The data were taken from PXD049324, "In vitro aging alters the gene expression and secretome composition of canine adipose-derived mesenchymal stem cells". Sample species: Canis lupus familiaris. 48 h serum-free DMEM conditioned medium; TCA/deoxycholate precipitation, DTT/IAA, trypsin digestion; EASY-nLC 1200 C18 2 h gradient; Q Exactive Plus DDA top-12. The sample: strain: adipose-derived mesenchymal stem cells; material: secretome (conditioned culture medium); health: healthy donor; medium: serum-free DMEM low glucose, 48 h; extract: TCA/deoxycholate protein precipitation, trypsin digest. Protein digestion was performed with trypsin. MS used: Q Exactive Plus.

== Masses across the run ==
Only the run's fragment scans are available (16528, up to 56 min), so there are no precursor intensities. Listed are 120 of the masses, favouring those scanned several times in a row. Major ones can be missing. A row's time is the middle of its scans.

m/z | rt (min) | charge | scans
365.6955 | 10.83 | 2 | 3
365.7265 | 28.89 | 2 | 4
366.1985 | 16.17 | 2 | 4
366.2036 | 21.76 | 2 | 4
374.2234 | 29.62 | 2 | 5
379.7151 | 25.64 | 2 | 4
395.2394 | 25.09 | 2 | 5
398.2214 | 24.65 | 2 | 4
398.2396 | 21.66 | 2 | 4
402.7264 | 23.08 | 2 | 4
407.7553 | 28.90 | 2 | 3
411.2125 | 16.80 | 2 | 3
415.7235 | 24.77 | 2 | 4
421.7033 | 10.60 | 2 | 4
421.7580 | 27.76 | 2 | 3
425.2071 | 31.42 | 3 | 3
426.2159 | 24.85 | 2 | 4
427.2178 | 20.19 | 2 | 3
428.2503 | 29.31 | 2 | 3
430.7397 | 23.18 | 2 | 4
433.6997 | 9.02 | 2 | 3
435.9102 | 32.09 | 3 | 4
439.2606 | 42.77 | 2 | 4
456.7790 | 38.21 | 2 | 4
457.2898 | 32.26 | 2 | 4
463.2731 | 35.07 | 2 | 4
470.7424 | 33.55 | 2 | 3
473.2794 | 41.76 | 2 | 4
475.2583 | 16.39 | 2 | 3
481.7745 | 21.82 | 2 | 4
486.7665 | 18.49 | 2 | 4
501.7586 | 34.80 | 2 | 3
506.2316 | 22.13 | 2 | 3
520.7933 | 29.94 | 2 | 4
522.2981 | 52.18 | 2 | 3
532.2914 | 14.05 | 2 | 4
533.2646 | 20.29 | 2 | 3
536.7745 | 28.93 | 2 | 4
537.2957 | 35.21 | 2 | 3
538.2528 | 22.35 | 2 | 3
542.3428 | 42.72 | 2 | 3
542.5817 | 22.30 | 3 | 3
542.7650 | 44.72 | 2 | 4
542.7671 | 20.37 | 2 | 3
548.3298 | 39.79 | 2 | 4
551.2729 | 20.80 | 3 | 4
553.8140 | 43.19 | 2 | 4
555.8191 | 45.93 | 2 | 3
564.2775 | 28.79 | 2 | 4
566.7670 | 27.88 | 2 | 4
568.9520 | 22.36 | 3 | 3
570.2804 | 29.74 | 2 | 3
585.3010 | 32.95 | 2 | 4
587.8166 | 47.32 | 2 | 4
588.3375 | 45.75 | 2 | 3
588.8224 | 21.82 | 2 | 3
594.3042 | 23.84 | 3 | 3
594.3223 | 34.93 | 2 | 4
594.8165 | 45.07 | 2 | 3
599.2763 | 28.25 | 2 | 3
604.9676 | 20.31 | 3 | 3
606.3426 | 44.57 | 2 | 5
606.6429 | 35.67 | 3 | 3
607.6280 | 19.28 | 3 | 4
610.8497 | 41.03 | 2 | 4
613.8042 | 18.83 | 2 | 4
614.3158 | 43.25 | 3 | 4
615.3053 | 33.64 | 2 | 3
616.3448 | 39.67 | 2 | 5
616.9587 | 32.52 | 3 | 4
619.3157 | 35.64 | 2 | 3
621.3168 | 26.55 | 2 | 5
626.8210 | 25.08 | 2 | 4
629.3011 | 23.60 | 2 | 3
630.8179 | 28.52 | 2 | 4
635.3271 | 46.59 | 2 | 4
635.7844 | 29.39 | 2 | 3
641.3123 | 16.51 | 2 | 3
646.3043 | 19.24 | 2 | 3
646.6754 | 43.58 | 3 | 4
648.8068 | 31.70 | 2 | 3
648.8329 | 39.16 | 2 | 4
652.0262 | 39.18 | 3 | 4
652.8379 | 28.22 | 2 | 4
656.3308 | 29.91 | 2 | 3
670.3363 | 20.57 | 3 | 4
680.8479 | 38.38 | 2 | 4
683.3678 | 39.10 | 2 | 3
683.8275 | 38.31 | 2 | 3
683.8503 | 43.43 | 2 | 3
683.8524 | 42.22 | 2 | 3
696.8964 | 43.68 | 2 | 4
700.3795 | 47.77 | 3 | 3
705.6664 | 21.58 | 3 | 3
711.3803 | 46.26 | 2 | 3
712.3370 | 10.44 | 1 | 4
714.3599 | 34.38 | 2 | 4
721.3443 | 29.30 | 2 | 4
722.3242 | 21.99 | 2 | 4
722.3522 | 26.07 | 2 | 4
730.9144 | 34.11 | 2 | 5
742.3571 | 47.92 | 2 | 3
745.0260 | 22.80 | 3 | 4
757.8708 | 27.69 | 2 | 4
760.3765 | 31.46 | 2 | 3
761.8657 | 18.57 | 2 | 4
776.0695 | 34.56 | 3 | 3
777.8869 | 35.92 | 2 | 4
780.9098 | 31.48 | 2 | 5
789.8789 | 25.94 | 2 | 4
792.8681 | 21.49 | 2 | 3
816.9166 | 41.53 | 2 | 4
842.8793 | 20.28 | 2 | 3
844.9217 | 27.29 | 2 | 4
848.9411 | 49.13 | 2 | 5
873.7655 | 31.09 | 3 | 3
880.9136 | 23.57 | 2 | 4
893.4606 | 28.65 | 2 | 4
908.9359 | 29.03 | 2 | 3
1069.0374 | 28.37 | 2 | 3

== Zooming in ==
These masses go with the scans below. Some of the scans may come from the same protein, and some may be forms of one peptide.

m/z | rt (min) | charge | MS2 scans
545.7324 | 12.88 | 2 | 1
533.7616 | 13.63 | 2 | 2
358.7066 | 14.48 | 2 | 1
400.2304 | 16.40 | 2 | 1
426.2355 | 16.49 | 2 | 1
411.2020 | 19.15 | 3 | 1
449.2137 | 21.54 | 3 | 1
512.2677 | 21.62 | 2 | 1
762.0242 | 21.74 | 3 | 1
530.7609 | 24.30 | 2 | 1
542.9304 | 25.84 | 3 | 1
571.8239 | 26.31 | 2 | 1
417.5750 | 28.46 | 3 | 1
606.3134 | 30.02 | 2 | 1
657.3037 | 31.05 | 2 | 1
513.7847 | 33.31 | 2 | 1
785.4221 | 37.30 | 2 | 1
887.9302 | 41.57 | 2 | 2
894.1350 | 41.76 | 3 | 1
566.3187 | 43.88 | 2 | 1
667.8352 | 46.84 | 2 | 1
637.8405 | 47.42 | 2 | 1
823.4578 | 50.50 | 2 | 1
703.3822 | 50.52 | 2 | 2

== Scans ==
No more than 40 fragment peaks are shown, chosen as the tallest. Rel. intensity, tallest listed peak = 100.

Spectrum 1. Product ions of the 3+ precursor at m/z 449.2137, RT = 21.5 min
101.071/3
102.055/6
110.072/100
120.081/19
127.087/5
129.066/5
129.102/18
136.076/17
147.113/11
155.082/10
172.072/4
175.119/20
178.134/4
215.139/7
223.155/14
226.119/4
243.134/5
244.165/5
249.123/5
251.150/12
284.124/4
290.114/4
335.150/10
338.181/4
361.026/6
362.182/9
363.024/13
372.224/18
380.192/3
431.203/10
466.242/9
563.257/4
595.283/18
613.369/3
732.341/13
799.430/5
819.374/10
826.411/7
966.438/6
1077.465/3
Peak assignments: 175.119 -> y1 +R, 338.181 -> y2 +Y, 466.242 -> y3 +Q, 595.283 -> y4 +E, 732.341 -> y5 +H, 819.374 -> y6 +S, 966.438 -> y7 +F, 251.150 -> b2 +HL, 380.192 -> b3 +E, 1077.465 -> y8-H2O, 362.182 -> b3-H2O, 223.155 -> a2, 215.139 -> int(LE-CO), 243.134 -> int(LE), 101.071 -> immonium Q, 102.055 -> immonium E, 110.072 -> immonium H, 120.081 -> immonium F, 136.076 -> immonium Y
Proposed peptide: HLEFSHEQYR
Conf.: 99%
Source protein: N-acetylneuraminate-9-phosphate synthase (NANS, A0A8C0T1V3)

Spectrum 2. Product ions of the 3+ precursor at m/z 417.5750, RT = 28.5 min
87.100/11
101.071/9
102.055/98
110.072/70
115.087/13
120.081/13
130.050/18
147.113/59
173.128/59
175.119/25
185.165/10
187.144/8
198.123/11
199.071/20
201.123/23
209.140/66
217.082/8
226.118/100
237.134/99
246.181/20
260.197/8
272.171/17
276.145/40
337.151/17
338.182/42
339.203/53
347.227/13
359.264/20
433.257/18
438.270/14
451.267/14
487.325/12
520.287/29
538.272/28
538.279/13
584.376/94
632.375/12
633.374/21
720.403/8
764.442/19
Peak assignments: 147.113 -> y1 +K, 246.181 -> y2 +V, 359.264 -> y3 +I, 487.325 -> y4 +Q, 584.376 -> y5 +P, 237.134 -> b2 +HV, 338.182 -> b3 +T, 451.267 -> b4 +L, 433.257 -> b4-H2O, 520.287 -> b5-H2O, 209.140 -> a2, 173.128 -> int(VT-CO), 198.123 -> int(PQ-CO), 199.071 -> int(SE-H2O), 201.123 -> int(VT), 217.082 -> int(SE), 226.118 -> int(PQ), 339.203 -> int(PQI), 438.270 -> int(PQIV), 101.071 -> immonium Q, 102.055 -> immonium E, 110.072 -> immonium H
Proposed peptide: HVTLSEPQIVK
Conf.: 99%
Source protein: Beta-2-microglobulin (B2M, A0A8C0TD81)

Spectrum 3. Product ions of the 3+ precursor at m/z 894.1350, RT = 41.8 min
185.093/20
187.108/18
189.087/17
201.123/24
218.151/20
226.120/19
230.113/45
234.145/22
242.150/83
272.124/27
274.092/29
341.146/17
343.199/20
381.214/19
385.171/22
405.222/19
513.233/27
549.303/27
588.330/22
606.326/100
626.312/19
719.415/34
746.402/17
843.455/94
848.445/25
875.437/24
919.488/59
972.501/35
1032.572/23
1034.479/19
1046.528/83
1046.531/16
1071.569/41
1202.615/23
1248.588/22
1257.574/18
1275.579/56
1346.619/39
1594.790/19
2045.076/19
Peak assignments: no assignments
Proposed peptide: no reliable match

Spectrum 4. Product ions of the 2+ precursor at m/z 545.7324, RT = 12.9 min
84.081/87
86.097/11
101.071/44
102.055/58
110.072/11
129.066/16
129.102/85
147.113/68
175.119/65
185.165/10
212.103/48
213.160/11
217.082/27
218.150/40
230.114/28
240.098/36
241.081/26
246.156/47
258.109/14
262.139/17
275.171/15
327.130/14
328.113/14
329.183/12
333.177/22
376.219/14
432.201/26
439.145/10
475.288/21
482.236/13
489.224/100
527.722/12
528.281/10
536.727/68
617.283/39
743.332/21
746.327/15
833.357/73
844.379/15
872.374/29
Peak assignments: 175.119 -> y1 +R, 432.201 -> y3 +PC(cam), 489.224 -> y4 +G, 617.283 -> y5 +Q, 746.327 -> y6 +E, 833.357 -> y7 +S, 258.109 -> b2 +QE, 240.098 -> b2-H2O, 241.081 -> b2-NH3, 327.130 -> b3-H2O, 328.113 -> b3-NH3, 101.071 -> a1, 230.114 -> a2, 536.727 -> precursor-H2O^2+, 217.082 -> int(ES), 102.055 -> immonium E
Proposed peptide: QESEQGPC(cam)R
Conf.: 99%
Source protein: Insulin-like growth factor-binding protein 5 (IGFBP5, A0A8I3S915)

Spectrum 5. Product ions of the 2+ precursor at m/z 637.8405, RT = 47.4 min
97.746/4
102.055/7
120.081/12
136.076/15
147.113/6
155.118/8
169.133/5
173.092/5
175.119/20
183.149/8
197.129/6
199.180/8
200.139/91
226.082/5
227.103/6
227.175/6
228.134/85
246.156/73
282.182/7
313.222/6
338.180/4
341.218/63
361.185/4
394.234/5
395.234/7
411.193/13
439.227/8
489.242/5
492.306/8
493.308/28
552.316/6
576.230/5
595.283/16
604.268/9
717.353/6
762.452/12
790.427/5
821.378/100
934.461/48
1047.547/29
Peak assignments: 175.119 -> y1 +R, 246.156 -> y2 +A, 361.185 -> y3 +D, 595.283 -> y5 +SF, 821.378 -> y7 +PE, 411.193 -> y7^2+, 934.461 -> y8 +L, 1047.547 -> y9 +I, 228.134 -> b2 +NL, 341.218 -> b3 +I, 200.139 -> a2, 313.222 -> a3, 199.180 -> int(LI-CO), 227.103 -> int(PE), 227.175 -> int(LI), 576.230 -> int(PESFD), 102.055 -> immonium E, 120.081 -> immonium F
Proposed peptide: NLILPESFDAR
Conf.: 99%
Source protein: Cathepsin B (CTSB, A0A8C0P4G7)

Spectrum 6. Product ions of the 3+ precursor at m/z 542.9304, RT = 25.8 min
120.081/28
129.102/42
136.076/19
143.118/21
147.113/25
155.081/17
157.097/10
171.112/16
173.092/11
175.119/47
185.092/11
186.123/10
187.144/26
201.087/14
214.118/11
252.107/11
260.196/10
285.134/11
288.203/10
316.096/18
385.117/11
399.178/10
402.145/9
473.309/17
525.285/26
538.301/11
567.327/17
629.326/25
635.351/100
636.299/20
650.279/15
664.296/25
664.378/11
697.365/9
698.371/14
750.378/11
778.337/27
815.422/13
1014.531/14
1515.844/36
Peak assignments: 175.119 -> y1 +R, 288.203 -> y2 +L, 538.301 -> y4 +SY, 635.351 -> y5 +P, 750.378 -> y6 +D, 664.296 -> b6, 778.337 -> b7 +N, 636.299 -> a6, 399.178 -> int(HNF), 120.081 -> immonium F, 136.076 -> immonium Y
Proposed peptide: AGHNFHNVDPSYLR
Conf.: 99%
Source protein: Cathepsin B (CTSB, A0A8C0P4G7)

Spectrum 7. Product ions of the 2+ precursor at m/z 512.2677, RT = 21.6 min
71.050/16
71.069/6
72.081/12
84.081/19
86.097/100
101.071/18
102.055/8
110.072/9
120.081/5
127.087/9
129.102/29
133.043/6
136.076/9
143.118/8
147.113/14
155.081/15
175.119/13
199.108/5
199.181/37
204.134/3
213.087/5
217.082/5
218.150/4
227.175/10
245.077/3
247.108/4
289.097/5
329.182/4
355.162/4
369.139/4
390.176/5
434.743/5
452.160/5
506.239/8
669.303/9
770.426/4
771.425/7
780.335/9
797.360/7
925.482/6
Peak assignments: 147.113 -> y1 +K, 218.150 -> y2 +A, 506.239 -> y4 +C(cam)Q, 669.303 -> y5 +Y, 797.360 -> y6 +Q, 227.175 -> b2 +LI, 129.102 -> y1-H2O, 329.182 -> y3-NH3, 780.335 -> y6-NH3, 199.181 -> a2, 289.097 -> int(C(cam)Q), 452.160 -> int(QYC(cam)), 84.081 -> immonium K-NH3, 86.097 -> immonium L/I, 101.071 -> immonium Q, 133.043 -> immonium C(cam), 136.076 -> immonium Y
Proposed peptide: LIQYC(cam)QAK
Conf.: 99%
Source protein: Aldo-keto reductase family 1 member B1 (A0A8C0P001)

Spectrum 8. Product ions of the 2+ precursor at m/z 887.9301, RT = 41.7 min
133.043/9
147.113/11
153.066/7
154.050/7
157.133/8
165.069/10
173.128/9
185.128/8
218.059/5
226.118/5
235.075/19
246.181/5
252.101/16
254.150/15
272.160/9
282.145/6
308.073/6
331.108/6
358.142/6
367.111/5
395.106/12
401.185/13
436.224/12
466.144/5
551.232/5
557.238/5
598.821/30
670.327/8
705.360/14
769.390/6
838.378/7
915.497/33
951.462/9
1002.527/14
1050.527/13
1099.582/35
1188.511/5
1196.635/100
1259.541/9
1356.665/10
Peak assignments: 147.113 -> y1 +K, 246.181 -> y2 +V, 705.360 -> y6, 915.497 -> y8 +PL, 1002.527 -> y9 +S, 1099.582 -> y10 +P, 1196.635 -> y11 +P, 598.821 -> y11^2+, 1356.665 -> y12 +C(cam), 185.128 -> b2 +AL, 272.160 -> b3 +S, 670.327 -> y12-NH3^2+, 254.150 -> b3-H2O, 401.185 -> b4-H2O, 157.133 -> a2, 218.059 -> int(GC(cam)), 235.075 -> int(SM(ox)), 282.145 -> int(PPS), 308.073 -> int(M(ox)C(cam)), 395.106 -> int(SM(ox)C(cam)), 557.238 -> int(PLGC(cam)E), 133.043 -> immonium C(cam)
Proposed peptide: ALSM(ox)C(cam)PPSPLGC(cam)ELVK
Conf.: 99%
Source protein: Insulin-like growth factor-binding protein 5 (IGFBP5, A0A8I3S915)

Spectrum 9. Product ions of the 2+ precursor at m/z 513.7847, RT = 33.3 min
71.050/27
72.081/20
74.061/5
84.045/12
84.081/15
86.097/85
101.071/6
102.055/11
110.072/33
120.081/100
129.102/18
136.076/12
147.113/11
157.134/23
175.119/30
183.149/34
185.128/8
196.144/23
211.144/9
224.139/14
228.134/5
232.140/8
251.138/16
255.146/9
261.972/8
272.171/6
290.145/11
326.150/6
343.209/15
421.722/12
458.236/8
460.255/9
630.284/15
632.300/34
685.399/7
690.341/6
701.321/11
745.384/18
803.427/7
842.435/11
Peak assignments: 175.119 -> y1 +R, 232.140 -> y2 +G, 460.255 -> y4 +VE, 632.300 -> y6 +GD, 745.384 -> y7 +L, 842.435 -> y8 +P, 421.722 -> y8^2+, 185.128 -> b2 +AL, 157.134 -> a2, 72.081 -> immonium V, 84.045 -> immonium E-H2O, 86.097 -> immonium L/I, 102.055 -> immonium E
Proposed peptide: ALPLGDVEGR
Conf.: 98%
Source protein: Macrophage colony-stimulating factor 1 (A0A8C0NBF9)

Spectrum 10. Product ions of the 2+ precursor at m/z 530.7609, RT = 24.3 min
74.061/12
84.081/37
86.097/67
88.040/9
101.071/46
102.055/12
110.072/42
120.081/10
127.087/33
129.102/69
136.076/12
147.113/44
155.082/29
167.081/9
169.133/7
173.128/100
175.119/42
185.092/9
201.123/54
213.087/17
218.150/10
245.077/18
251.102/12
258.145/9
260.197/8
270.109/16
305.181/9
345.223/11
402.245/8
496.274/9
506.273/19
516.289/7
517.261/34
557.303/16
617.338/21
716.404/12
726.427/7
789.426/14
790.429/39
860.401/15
Peak assignments: 147.113 -> y1 +K, 218.150 -> y2 +A, 305.181 -> y3 +S, 517.261 -> y5 +PD, 860.401 -> y8 +DLD, 201.123 -> b2 +TV, 129.102 -> y1-H2O, 74.061 -> a1, 173.128 -> a2, 84.081 -> immonium K-NH3, 86.097 -> immonium L/I, 88.040 -> immonium D
Proposed peptide: TVDLDPDSAK
Conf.: 99%
Source protein: Macrophage colony-stimulating factor 1 (A0A8C0NBF9)

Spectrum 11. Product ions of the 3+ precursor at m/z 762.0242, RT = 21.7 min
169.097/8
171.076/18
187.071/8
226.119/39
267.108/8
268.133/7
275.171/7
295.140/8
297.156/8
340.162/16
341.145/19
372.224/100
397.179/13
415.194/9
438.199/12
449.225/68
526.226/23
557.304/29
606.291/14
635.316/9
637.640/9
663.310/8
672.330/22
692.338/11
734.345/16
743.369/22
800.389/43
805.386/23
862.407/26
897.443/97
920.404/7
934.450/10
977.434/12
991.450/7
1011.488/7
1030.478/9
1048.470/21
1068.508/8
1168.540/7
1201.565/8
Peak assignments: no assignments
Proposed peptide: no reliable match

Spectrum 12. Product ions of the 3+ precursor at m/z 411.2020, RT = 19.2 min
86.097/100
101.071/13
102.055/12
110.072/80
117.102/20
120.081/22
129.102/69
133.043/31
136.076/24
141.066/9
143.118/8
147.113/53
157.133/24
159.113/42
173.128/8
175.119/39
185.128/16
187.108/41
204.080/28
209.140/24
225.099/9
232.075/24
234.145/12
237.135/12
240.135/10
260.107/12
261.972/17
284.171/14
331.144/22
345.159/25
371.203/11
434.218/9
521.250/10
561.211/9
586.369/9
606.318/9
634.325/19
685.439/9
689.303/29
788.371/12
Peak assignments: 147.113 -> y1 +K, 284.171 -> y2 +H, 371.203 -> y3 +S, 689.303 -> y6 +SC(cam)A, 345.159 -> y6^2+, 788.371 -> y7 +V, 260.107 -> b2 +VC(cam), 331.144 -> b3 +A, 129.102 -> y1-H2O, 86.097 -> immonium L/I, 110.072 -> immonium H, 133.043 -> immonium C(cam)
Proposed peptide: VC(cam)ALVSC(cam)ASHK
Conf.: 99%
Source protein: Aldo-keto reductase family 1 member B1 (A0A8C0P001)

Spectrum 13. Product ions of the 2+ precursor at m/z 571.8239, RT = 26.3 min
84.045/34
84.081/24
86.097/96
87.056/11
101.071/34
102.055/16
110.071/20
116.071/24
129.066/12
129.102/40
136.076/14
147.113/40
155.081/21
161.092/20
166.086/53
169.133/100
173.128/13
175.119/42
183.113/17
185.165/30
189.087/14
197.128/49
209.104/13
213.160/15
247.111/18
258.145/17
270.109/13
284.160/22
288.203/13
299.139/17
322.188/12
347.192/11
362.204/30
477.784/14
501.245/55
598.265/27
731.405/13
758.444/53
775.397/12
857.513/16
Peak assignments: 147.113 -> y1 +K, 362.204 -> y3 +SQ, 758.444 -> y7, 857.513 -> y8 +V, 477.784 -> y9^2+ +P, 189.087 -> b2 +ST, 129.102 -> y1-H2O, 161.092 -> a2, 258.145 -> a3, 284.160 -> int(PVS), 84.045 -> immonium Q-NH3, 84.081 -> immonium K-NH3, 86.097 -> immonium L/I, 101.071 -> immonium Q
Proposed peptide: STPVSVPISQK
Conf.: 99%
Source protein: Programmed cell death 6-interacting protein (PDCD6IP, A0A8C0PIN7)

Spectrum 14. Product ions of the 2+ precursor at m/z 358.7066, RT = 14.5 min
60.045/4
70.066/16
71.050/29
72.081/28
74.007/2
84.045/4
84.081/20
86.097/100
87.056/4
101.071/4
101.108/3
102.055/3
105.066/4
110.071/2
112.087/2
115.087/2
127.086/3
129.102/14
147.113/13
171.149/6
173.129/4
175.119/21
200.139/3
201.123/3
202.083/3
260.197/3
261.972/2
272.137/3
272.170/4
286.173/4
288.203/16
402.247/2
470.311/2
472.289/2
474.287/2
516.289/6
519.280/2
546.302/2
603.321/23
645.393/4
Peak assignments: 175.119 -> y1 +R, 402.247 -> y4 +GVA, 202.083 -> b2 +SN, 60.045 -> a1, 72.081 -> immonium V, 86.097 -> immonium L/I, 87.056 -> immonium N, 112.087 -> immonium R-NH3
Proposed peptide: SNLGVAR
Conf.: 60%
Competing matches: ISNGRGL (10%)

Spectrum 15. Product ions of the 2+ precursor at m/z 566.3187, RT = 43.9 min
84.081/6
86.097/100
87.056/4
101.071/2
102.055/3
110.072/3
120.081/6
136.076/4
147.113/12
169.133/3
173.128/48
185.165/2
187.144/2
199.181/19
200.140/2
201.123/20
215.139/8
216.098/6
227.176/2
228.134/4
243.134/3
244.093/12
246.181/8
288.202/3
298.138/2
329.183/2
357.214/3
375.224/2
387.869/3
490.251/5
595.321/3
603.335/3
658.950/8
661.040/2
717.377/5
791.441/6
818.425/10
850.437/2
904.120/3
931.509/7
Peak assignments: 147.113 -> y1 +K, 246.181 -> y2 +V, 375.224 -> y3 +E, 490.251 -> y4 +D, 603.335 -> y5 +L, 717.377 -> y6 +N, 818.425 -> y7 +T, 931.509 -> y8 +L, 201.123 -> b2 +SL, 357.214 -> y3-H2O, 173.128 -> a2, 187.144 -> int(LT-CO), 199.181 -> int(LL-CO), 200.140 -> int(NL-CO), 215.139 -> int(LT), 216.098 -> int(TN), 227.176 -> int(LL), 228.134 -> int(NL), 329.183 -> int(LTN), 84.081 -> immonium K-NH3, 86.097 -> immonium L/I, 87.056 -> immonium N, 102.055 -> immonium E
Proposed peptide: SLLTNLDEVK
Conf.: 99%
Source protein: Programmed cell death 6-interacting protein (PDCD6IP, A0A8C0PIN7)

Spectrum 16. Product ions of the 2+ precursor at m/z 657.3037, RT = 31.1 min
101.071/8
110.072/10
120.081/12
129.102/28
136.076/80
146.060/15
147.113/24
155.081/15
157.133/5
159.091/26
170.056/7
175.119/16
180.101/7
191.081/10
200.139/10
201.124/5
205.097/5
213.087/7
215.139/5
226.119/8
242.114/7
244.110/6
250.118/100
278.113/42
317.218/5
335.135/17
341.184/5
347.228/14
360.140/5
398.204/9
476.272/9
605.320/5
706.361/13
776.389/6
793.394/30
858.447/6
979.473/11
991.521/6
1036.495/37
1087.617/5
Peak assignments: 147.113 -> y1 +K, 347.228 -> y3 +TV, 476.272 -> y4 +E, 605.320 -> y5 +E, 706.361 -> y6 +T, 793.394 -> y7 +S, 979.473 -> y8 +W, 1036.495 -> y9 +G, 278.113 -> b2 +NY, 335.135 -> b3 +G, 129.102 -> y1-H2O, 250.118 -> a2, 201.124 -> int(TV), 244.110 -> int(GW), 360.140 -> int(TEE), 136.076 -> immonium Y, 159.091 -> immonium W
Proposed peptide: NYGWSTEETVK
Conf.: 99%
Source protein: Thioredoxin reductase 1, cytoplasmic (TXNRD1, A0A8C0S6H7)

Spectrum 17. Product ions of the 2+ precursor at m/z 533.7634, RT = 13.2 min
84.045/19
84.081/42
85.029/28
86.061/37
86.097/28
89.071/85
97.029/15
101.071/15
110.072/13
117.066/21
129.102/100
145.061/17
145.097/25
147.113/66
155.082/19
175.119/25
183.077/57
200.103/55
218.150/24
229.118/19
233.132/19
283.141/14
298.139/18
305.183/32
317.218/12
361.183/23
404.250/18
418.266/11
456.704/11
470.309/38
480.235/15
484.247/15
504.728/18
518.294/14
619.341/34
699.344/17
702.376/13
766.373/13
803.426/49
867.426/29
Peak assignments: 147.113 -> y1 +K, 317.218 -> y3 +GI, 404.250 -> y4 +S, 518.294 -> y5 +N, 619.341 -> y6 +T, 766.373 -> y7 +M(ox), 867.426 -> y8 +T, 200.103 -> b2 +AQ, 129.102 -> y1-H2O, 702.376 -> y7-CH4SO, 803.426 -> y8-CH4SO, 183.077 -> b2-NH3, 283.141 -> b3-H2O, 84.045 -> immonium Q-NH3, 84.081 -> immonium K-NH3, 86.097 -> immonium L/I, 101.071 -> immonium Q
Proposed peptide: AQTM(ox)TNSGIK
Conf.: 99%
Source protein: Aminoacyl tRNA synthetase complex interacting multifunctional protein 1 (AIMP1, A0A8C0TB88)

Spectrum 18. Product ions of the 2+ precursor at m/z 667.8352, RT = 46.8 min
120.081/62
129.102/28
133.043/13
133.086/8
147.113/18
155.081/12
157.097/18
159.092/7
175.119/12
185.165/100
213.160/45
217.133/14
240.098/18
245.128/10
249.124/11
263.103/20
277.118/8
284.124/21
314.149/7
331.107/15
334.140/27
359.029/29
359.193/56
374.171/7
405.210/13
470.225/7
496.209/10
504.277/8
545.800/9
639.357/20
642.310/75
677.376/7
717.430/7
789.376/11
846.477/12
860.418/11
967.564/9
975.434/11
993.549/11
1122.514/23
Peak assignments: 147.113 -> y1 +K, 359.193 -> y3 +PD, 642.310 -> y6 +PGE, 789.376 -> y7 +F, 860.418 -> y8 +A, 975.434 -> y9 +D, 1122.514 -> y10 +F, 213.160 -> b2 +IV, 129.102 -> y1-H2O, 470.225 -> y4-H2O, 185.165 -> a2, 155.081 -> int(PG), 217.133 -> int(FP-CO), 245.128 -> int(FP), 263.103 -> int(FD), 284.124 -> int(PGE), 334.140 -> int(FDA), 120.081 -> immonium F
Proposed peptide: IVFDAFPGEPDK
Conf.: 99%
Source protein: Aminoacyl tRNA synthetase complex interacting multifunctional protein 1 (AIMP1, A0A8C0TB88)

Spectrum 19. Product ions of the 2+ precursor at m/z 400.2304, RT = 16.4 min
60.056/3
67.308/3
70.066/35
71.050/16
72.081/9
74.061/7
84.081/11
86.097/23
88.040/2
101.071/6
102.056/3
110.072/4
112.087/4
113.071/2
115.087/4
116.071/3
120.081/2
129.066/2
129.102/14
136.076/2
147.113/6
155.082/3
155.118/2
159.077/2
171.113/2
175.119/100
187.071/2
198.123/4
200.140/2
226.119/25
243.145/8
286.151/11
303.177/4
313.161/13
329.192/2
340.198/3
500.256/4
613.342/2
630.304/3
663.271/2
Peak assignments: no assignments
Proposed peptide: unassigned

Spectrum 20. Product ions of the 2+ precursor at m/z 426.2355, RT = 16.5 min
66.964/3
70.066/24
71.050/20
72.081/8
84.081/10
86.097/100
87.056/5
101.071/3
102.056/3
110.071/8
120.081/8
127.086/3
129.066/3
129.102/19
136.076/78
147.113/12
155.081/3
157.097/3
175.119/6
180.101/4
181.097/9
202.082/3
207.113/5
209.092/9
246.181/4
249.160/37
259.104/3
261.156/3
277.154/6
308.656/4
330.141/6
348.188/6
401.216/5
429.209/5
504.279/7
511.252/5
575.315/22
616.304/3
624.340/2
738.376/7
Peak assignments: 147.113 -> y1 +K, 246.181 -> y2 +V, 504.279 -> y5 +GSN, 575.315 -> y6 +A, 738.376 -> y7 +Y, 277.154 -> b2 +LY, 348.188 -> b3 +A, 129.102 -> y1-H2O, 249.160 -> a2, 101.071 -> int(AG-CO), 129.066 -> int(AG), 202.082 -> int(SN), 259.104 -> int(GSN), 330.141 -> int(AGSN), 72.081 -> immonium V, 84.081 -> immonium K-NH3, 86.097 -> immonium L/I, 87.056 -> immonium N, 136.076 -> immonium Y
Proposed peptide: LYAGSNVK
Conf.: 98%
Source protein: Thioredoxin reductase 1, cytoplasmic (TXNRD1, A0A8C0S6H7)

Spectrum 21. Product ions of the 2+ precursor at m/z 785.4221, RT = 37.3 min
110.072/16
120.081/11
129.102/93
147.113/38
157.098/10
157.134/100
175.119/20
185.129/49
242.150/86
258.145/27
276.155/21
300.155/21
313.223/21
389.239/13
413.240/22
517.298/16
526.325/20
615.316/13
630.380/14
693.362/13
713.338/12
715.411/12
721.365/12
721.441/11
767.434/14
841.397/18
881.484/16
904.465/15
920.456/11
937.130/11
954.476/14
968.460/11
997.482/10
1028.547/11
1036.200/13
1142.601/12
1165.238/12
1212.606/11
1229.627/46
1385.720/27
Peak assignments: 147.113 -> y1 +K, 276.155 -> y2 +E, 389.239 -> y3 +I, 517.298 -> y4 +Q, 630.380 -> y5 +L, 767.434 -> y6 +H, 881.484 -> y7 +N, 1028.547 -> y8 +F, 1142.601 -> y9 +N, 1229.627 -> y10 +S, 615.316 -> y10^2+, 1385.720 -> y12 +GV, 693.362 -> y12^2+, 185.129 -> b2 +AI, 242.150 -> b3 +G, 129.102 -> y1-H2O, 258.145 -> y2-H2O, 1212.606 -> y10-NH3, 157.134 -> a2, 157.098 -> int(GV), 110.072 -> immonium H, 120.081 -> immonium F
Proposed peptide: AIGVSNFNHLQIEK
Conf.: 99%
Source protein: Aldo-keto reductase family 1 member B1 (A0A8C0P001)

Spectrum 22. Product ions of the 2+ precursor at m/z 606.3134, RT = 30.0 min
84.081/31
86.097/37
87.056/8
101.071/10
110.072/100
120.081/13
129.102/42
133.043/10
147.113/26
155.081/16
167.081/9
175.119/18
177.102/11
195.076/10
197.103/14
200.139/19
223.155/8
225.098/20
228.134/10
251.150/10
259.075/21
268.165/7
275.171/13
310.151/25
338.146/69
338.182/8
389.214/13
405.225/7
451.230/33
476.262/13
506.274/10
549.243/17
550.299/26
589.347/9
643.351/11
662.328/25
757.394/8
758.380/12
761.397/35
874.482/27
Peak assignments: 147.113 -> y1 +K, 275.171 -> y3 +GA, 389.214 -> y4 +N, 549.243 -> y5 +C(cam), 662.328 -> y6 +L, 761.397 -> y7 +V, 874.482 -> y8 +L, 506.274 -> y9^2+ +H, 338.146 -> b3 +(ac)-ASH, 451.230 -> b4 +L, 550.299 -> b5 +V, 129.102 -> y1-H2O, 200.139 -> y2-H2O, 310.151 -> a3, 197.103 -> int(SH-CO), 223.155 -> int(HL-CO), 225.098 -> int(SH), 251.150 -> int(HL), 338.182 -> int(SHL), 84.081 -> immonium K-NH3, 86.097 -> immonium L/I, 87.056 -> immonium N, 110.072 -> immonium H, 133.043 -> immonium C(cam)
Proposed peptide: (ac)-ASHLVLC(cam)NGAK
Conf.: 99%
Source protein: Aldo-keto reductase family 1 member B1 (A0A8C0P001)

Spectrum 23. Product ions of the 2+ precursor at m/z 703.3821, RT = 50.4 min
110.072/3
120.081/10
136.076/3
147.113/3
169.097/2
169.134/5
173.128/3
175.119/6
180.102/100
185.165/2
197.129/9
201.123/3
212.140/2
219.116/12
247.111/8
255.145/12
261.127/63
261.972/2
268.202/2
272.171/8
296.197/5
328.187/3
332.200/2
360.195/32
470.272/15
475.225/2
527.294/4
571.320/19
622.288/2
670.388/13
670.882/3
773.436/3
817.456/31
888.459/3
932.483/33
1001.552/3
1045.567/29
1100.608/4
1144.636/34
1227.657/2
Peak assignments: 175.119 -> y1 +R, 272.171 -> y2 +P, 470.272 -> y4 +PT, 571.320 -> y5 +T, 670.388 -> y6 +V, 817.456 -> y7 +F, 932.483 -> y8 +D, 1045.567 -> y9 +L, 1144.636 -> y10 +V, 261.127 -> b2 +IM(ox), 360.195 -> b3 +V, 255.145 -> y2-NH3, 197.129 -> b2-CH4SO, 296.197 -> b3-CH4SO, 332.200 -> a3, 670.882 -> precursor-CH4SO^2+, 173.128 -> int(VT-CO), 201.123 -> int(VT), 219.116 -> int(M(ox)V-CO), 247.111 -> int(M(ox)V), 328.187 -> int(VLD), 475.225 -> int(M(ox)VLD), 120.081 -> immonium F
Proposed peptide: IM(ox)VLDFVTPTPR selected as M+1
Conf.: 99%
Source protein: Thioredoxin reductase 1, cytoplasmic (TXNRD1, A0A8C0S6H7)

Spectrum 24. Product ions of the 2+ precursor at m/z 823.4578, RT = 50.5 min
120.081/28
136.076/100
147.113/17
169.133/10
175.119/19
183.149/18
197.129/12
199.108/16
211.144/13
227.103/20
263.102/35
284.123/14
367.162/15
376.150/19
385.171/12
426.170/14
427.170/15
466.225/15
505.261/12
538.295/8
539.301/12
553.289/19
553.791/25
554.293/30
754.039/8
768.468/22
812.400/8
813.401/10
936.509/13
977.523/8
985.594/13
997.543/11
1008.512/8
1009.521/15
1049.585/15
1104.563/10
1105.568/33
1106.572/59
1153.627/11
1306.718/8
Peak assignments: 147.113 -> y1 +K, 936.509 -> y8, 1049.585 -> y9 +L, 1306.718 -> y12 +GTV, 211.144 -> b2 +IP, 985.594 -> y9-CH4SO, 183.149 -> a2
Proposed peptide: IPEGTVLTLDM(ox)LTVK
Conf.: 90%
Source protein: N-acetylneuraminate-9-phosphate synthase (NANS, A0A8C0T1V3)

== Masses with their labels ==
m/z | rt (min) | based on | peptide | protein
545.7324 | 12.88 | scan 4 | QESEQGPC(cam)R | IGFBP5
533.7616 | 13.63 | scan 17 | AQTM(ox)TNSGIK | AIMP1
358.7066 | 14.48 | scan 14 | SNLGVAR (uncertain) | -
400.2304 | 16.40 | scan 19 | unassigned | -
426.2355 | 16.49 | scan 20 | LYAGSNVK | TXNRD1
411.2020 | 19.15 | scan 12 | VC(cam)ALVSC(cam)ASHK | Aldo-keto reductase family 1 member B1 (A0A8C0P001)
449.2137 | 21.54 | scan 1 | HLEFSHEQYR | NANS
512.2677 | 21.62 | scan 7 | LIQYC(cam)QAK | Aldo-keto reductase family 1 member B1 (A0A8C0P001)
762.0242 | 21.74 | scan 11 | unassigned | -
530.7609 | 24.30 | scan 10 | TVDLDPDSAK | Macrophage colony-stimulating factor 1 (A0A8C0NBF9)
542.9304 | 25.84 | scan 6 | AGHNFHNVDPSYLR | CTSB
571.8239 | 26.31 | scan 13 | STPVSVPISQK | PDCD6IP
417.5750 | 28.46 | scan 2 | HVTLSEPQIVK | B2M
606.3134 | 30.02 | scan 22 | (ac)-ASHLVLC(cam)NGAK | Aldo-keto reductase family 1 member B1 (A0A8C0P001)
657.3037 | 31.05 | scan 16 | NYGWSTEETVK | TXNRD1
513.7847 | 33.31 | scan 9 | ALPLGDVEGR | Macrophage colony-stimulating factor 1 (A0A8C0NBF9)
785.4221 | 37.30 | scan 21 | AIGVSNFNHLQIEK | Aldo-keto reductase family 1 member B1 (A0A8C0P001)
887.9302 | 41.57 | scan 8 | ALSM(ox)C(cam)PPSPLGC(cam)ELVK | IGFBP5
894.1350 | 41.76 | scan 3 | unassigned | -
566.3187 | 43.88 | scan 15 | SLLTNLDEVK | PDCD6IP
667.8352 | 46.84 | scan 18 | IVFDAFPGEPDK | AIMP1
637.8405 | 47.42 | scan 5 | NLILPESFDAR | CTSB
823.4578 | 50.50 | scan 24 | IPEGTVLTLDM(ox)LTVK | NANS
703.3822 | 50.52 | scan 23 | IM(ox)VLDFVTPTPR selected as M+1 | TXNRD1

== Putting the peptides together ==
- Scans 1 and 24: 2 peptides of N-acetylneuraminate-9-phosphate synthase (NANS, A0A8C0T1V3). These scans cover residues 87-96 and 301-315 of its 391 residues.
- Scans 4 and 8: 2 peptides of Insulin-like growth factor-binding protein 5 (IGFBP5, A0A8I3S915). These scans cover residues 33-48 and 184-192 of its 282 residues.
- Scans 5 and 6: 2 peptides of Cathepsin B (CTSB, A0A8C0P4G7). These scans cover residues 43-56 and 77-87 of its 404 residues.
- Scans 7, 12, 21 and 22: 4 peptides of Aldo-keto reductase family 1 member B1 (A0A8C0P001). These scans cover residues 29-39, 183-196, 223-230 and 325-335 of its 343 residues.
- Scans 9 and 10: 2 peptides of Macrophage colony-stimulating factor 1 (A0A8C0NBF9). These scans cover residues 668-677 and 862-871 of its 983 residues.
- Scans 13 and 15: 2 peptides of Programmed cell death 6-interacting protein (PDCD6IP, A0A8C0PIN7). These scans cover residues 340-350 and 554-563 of its 913 residues.
- Scans 16, 20 and 23: 3 peptides of Thioredoxin reductase 1, cytoplasmic (TXNRD1, A0A8C0S6H7). These scans cover residues 243-254, 290-300 and 562-569 of its 702 residues.
- Scans 17 and 18: 2 peptides of Aminoacyl tRNA synthetase complex interacting multifunctional protein 1 (AIMP1, A0A8C0TB88). These scans cover residues 260-271 and 312-321 of its 321 residues.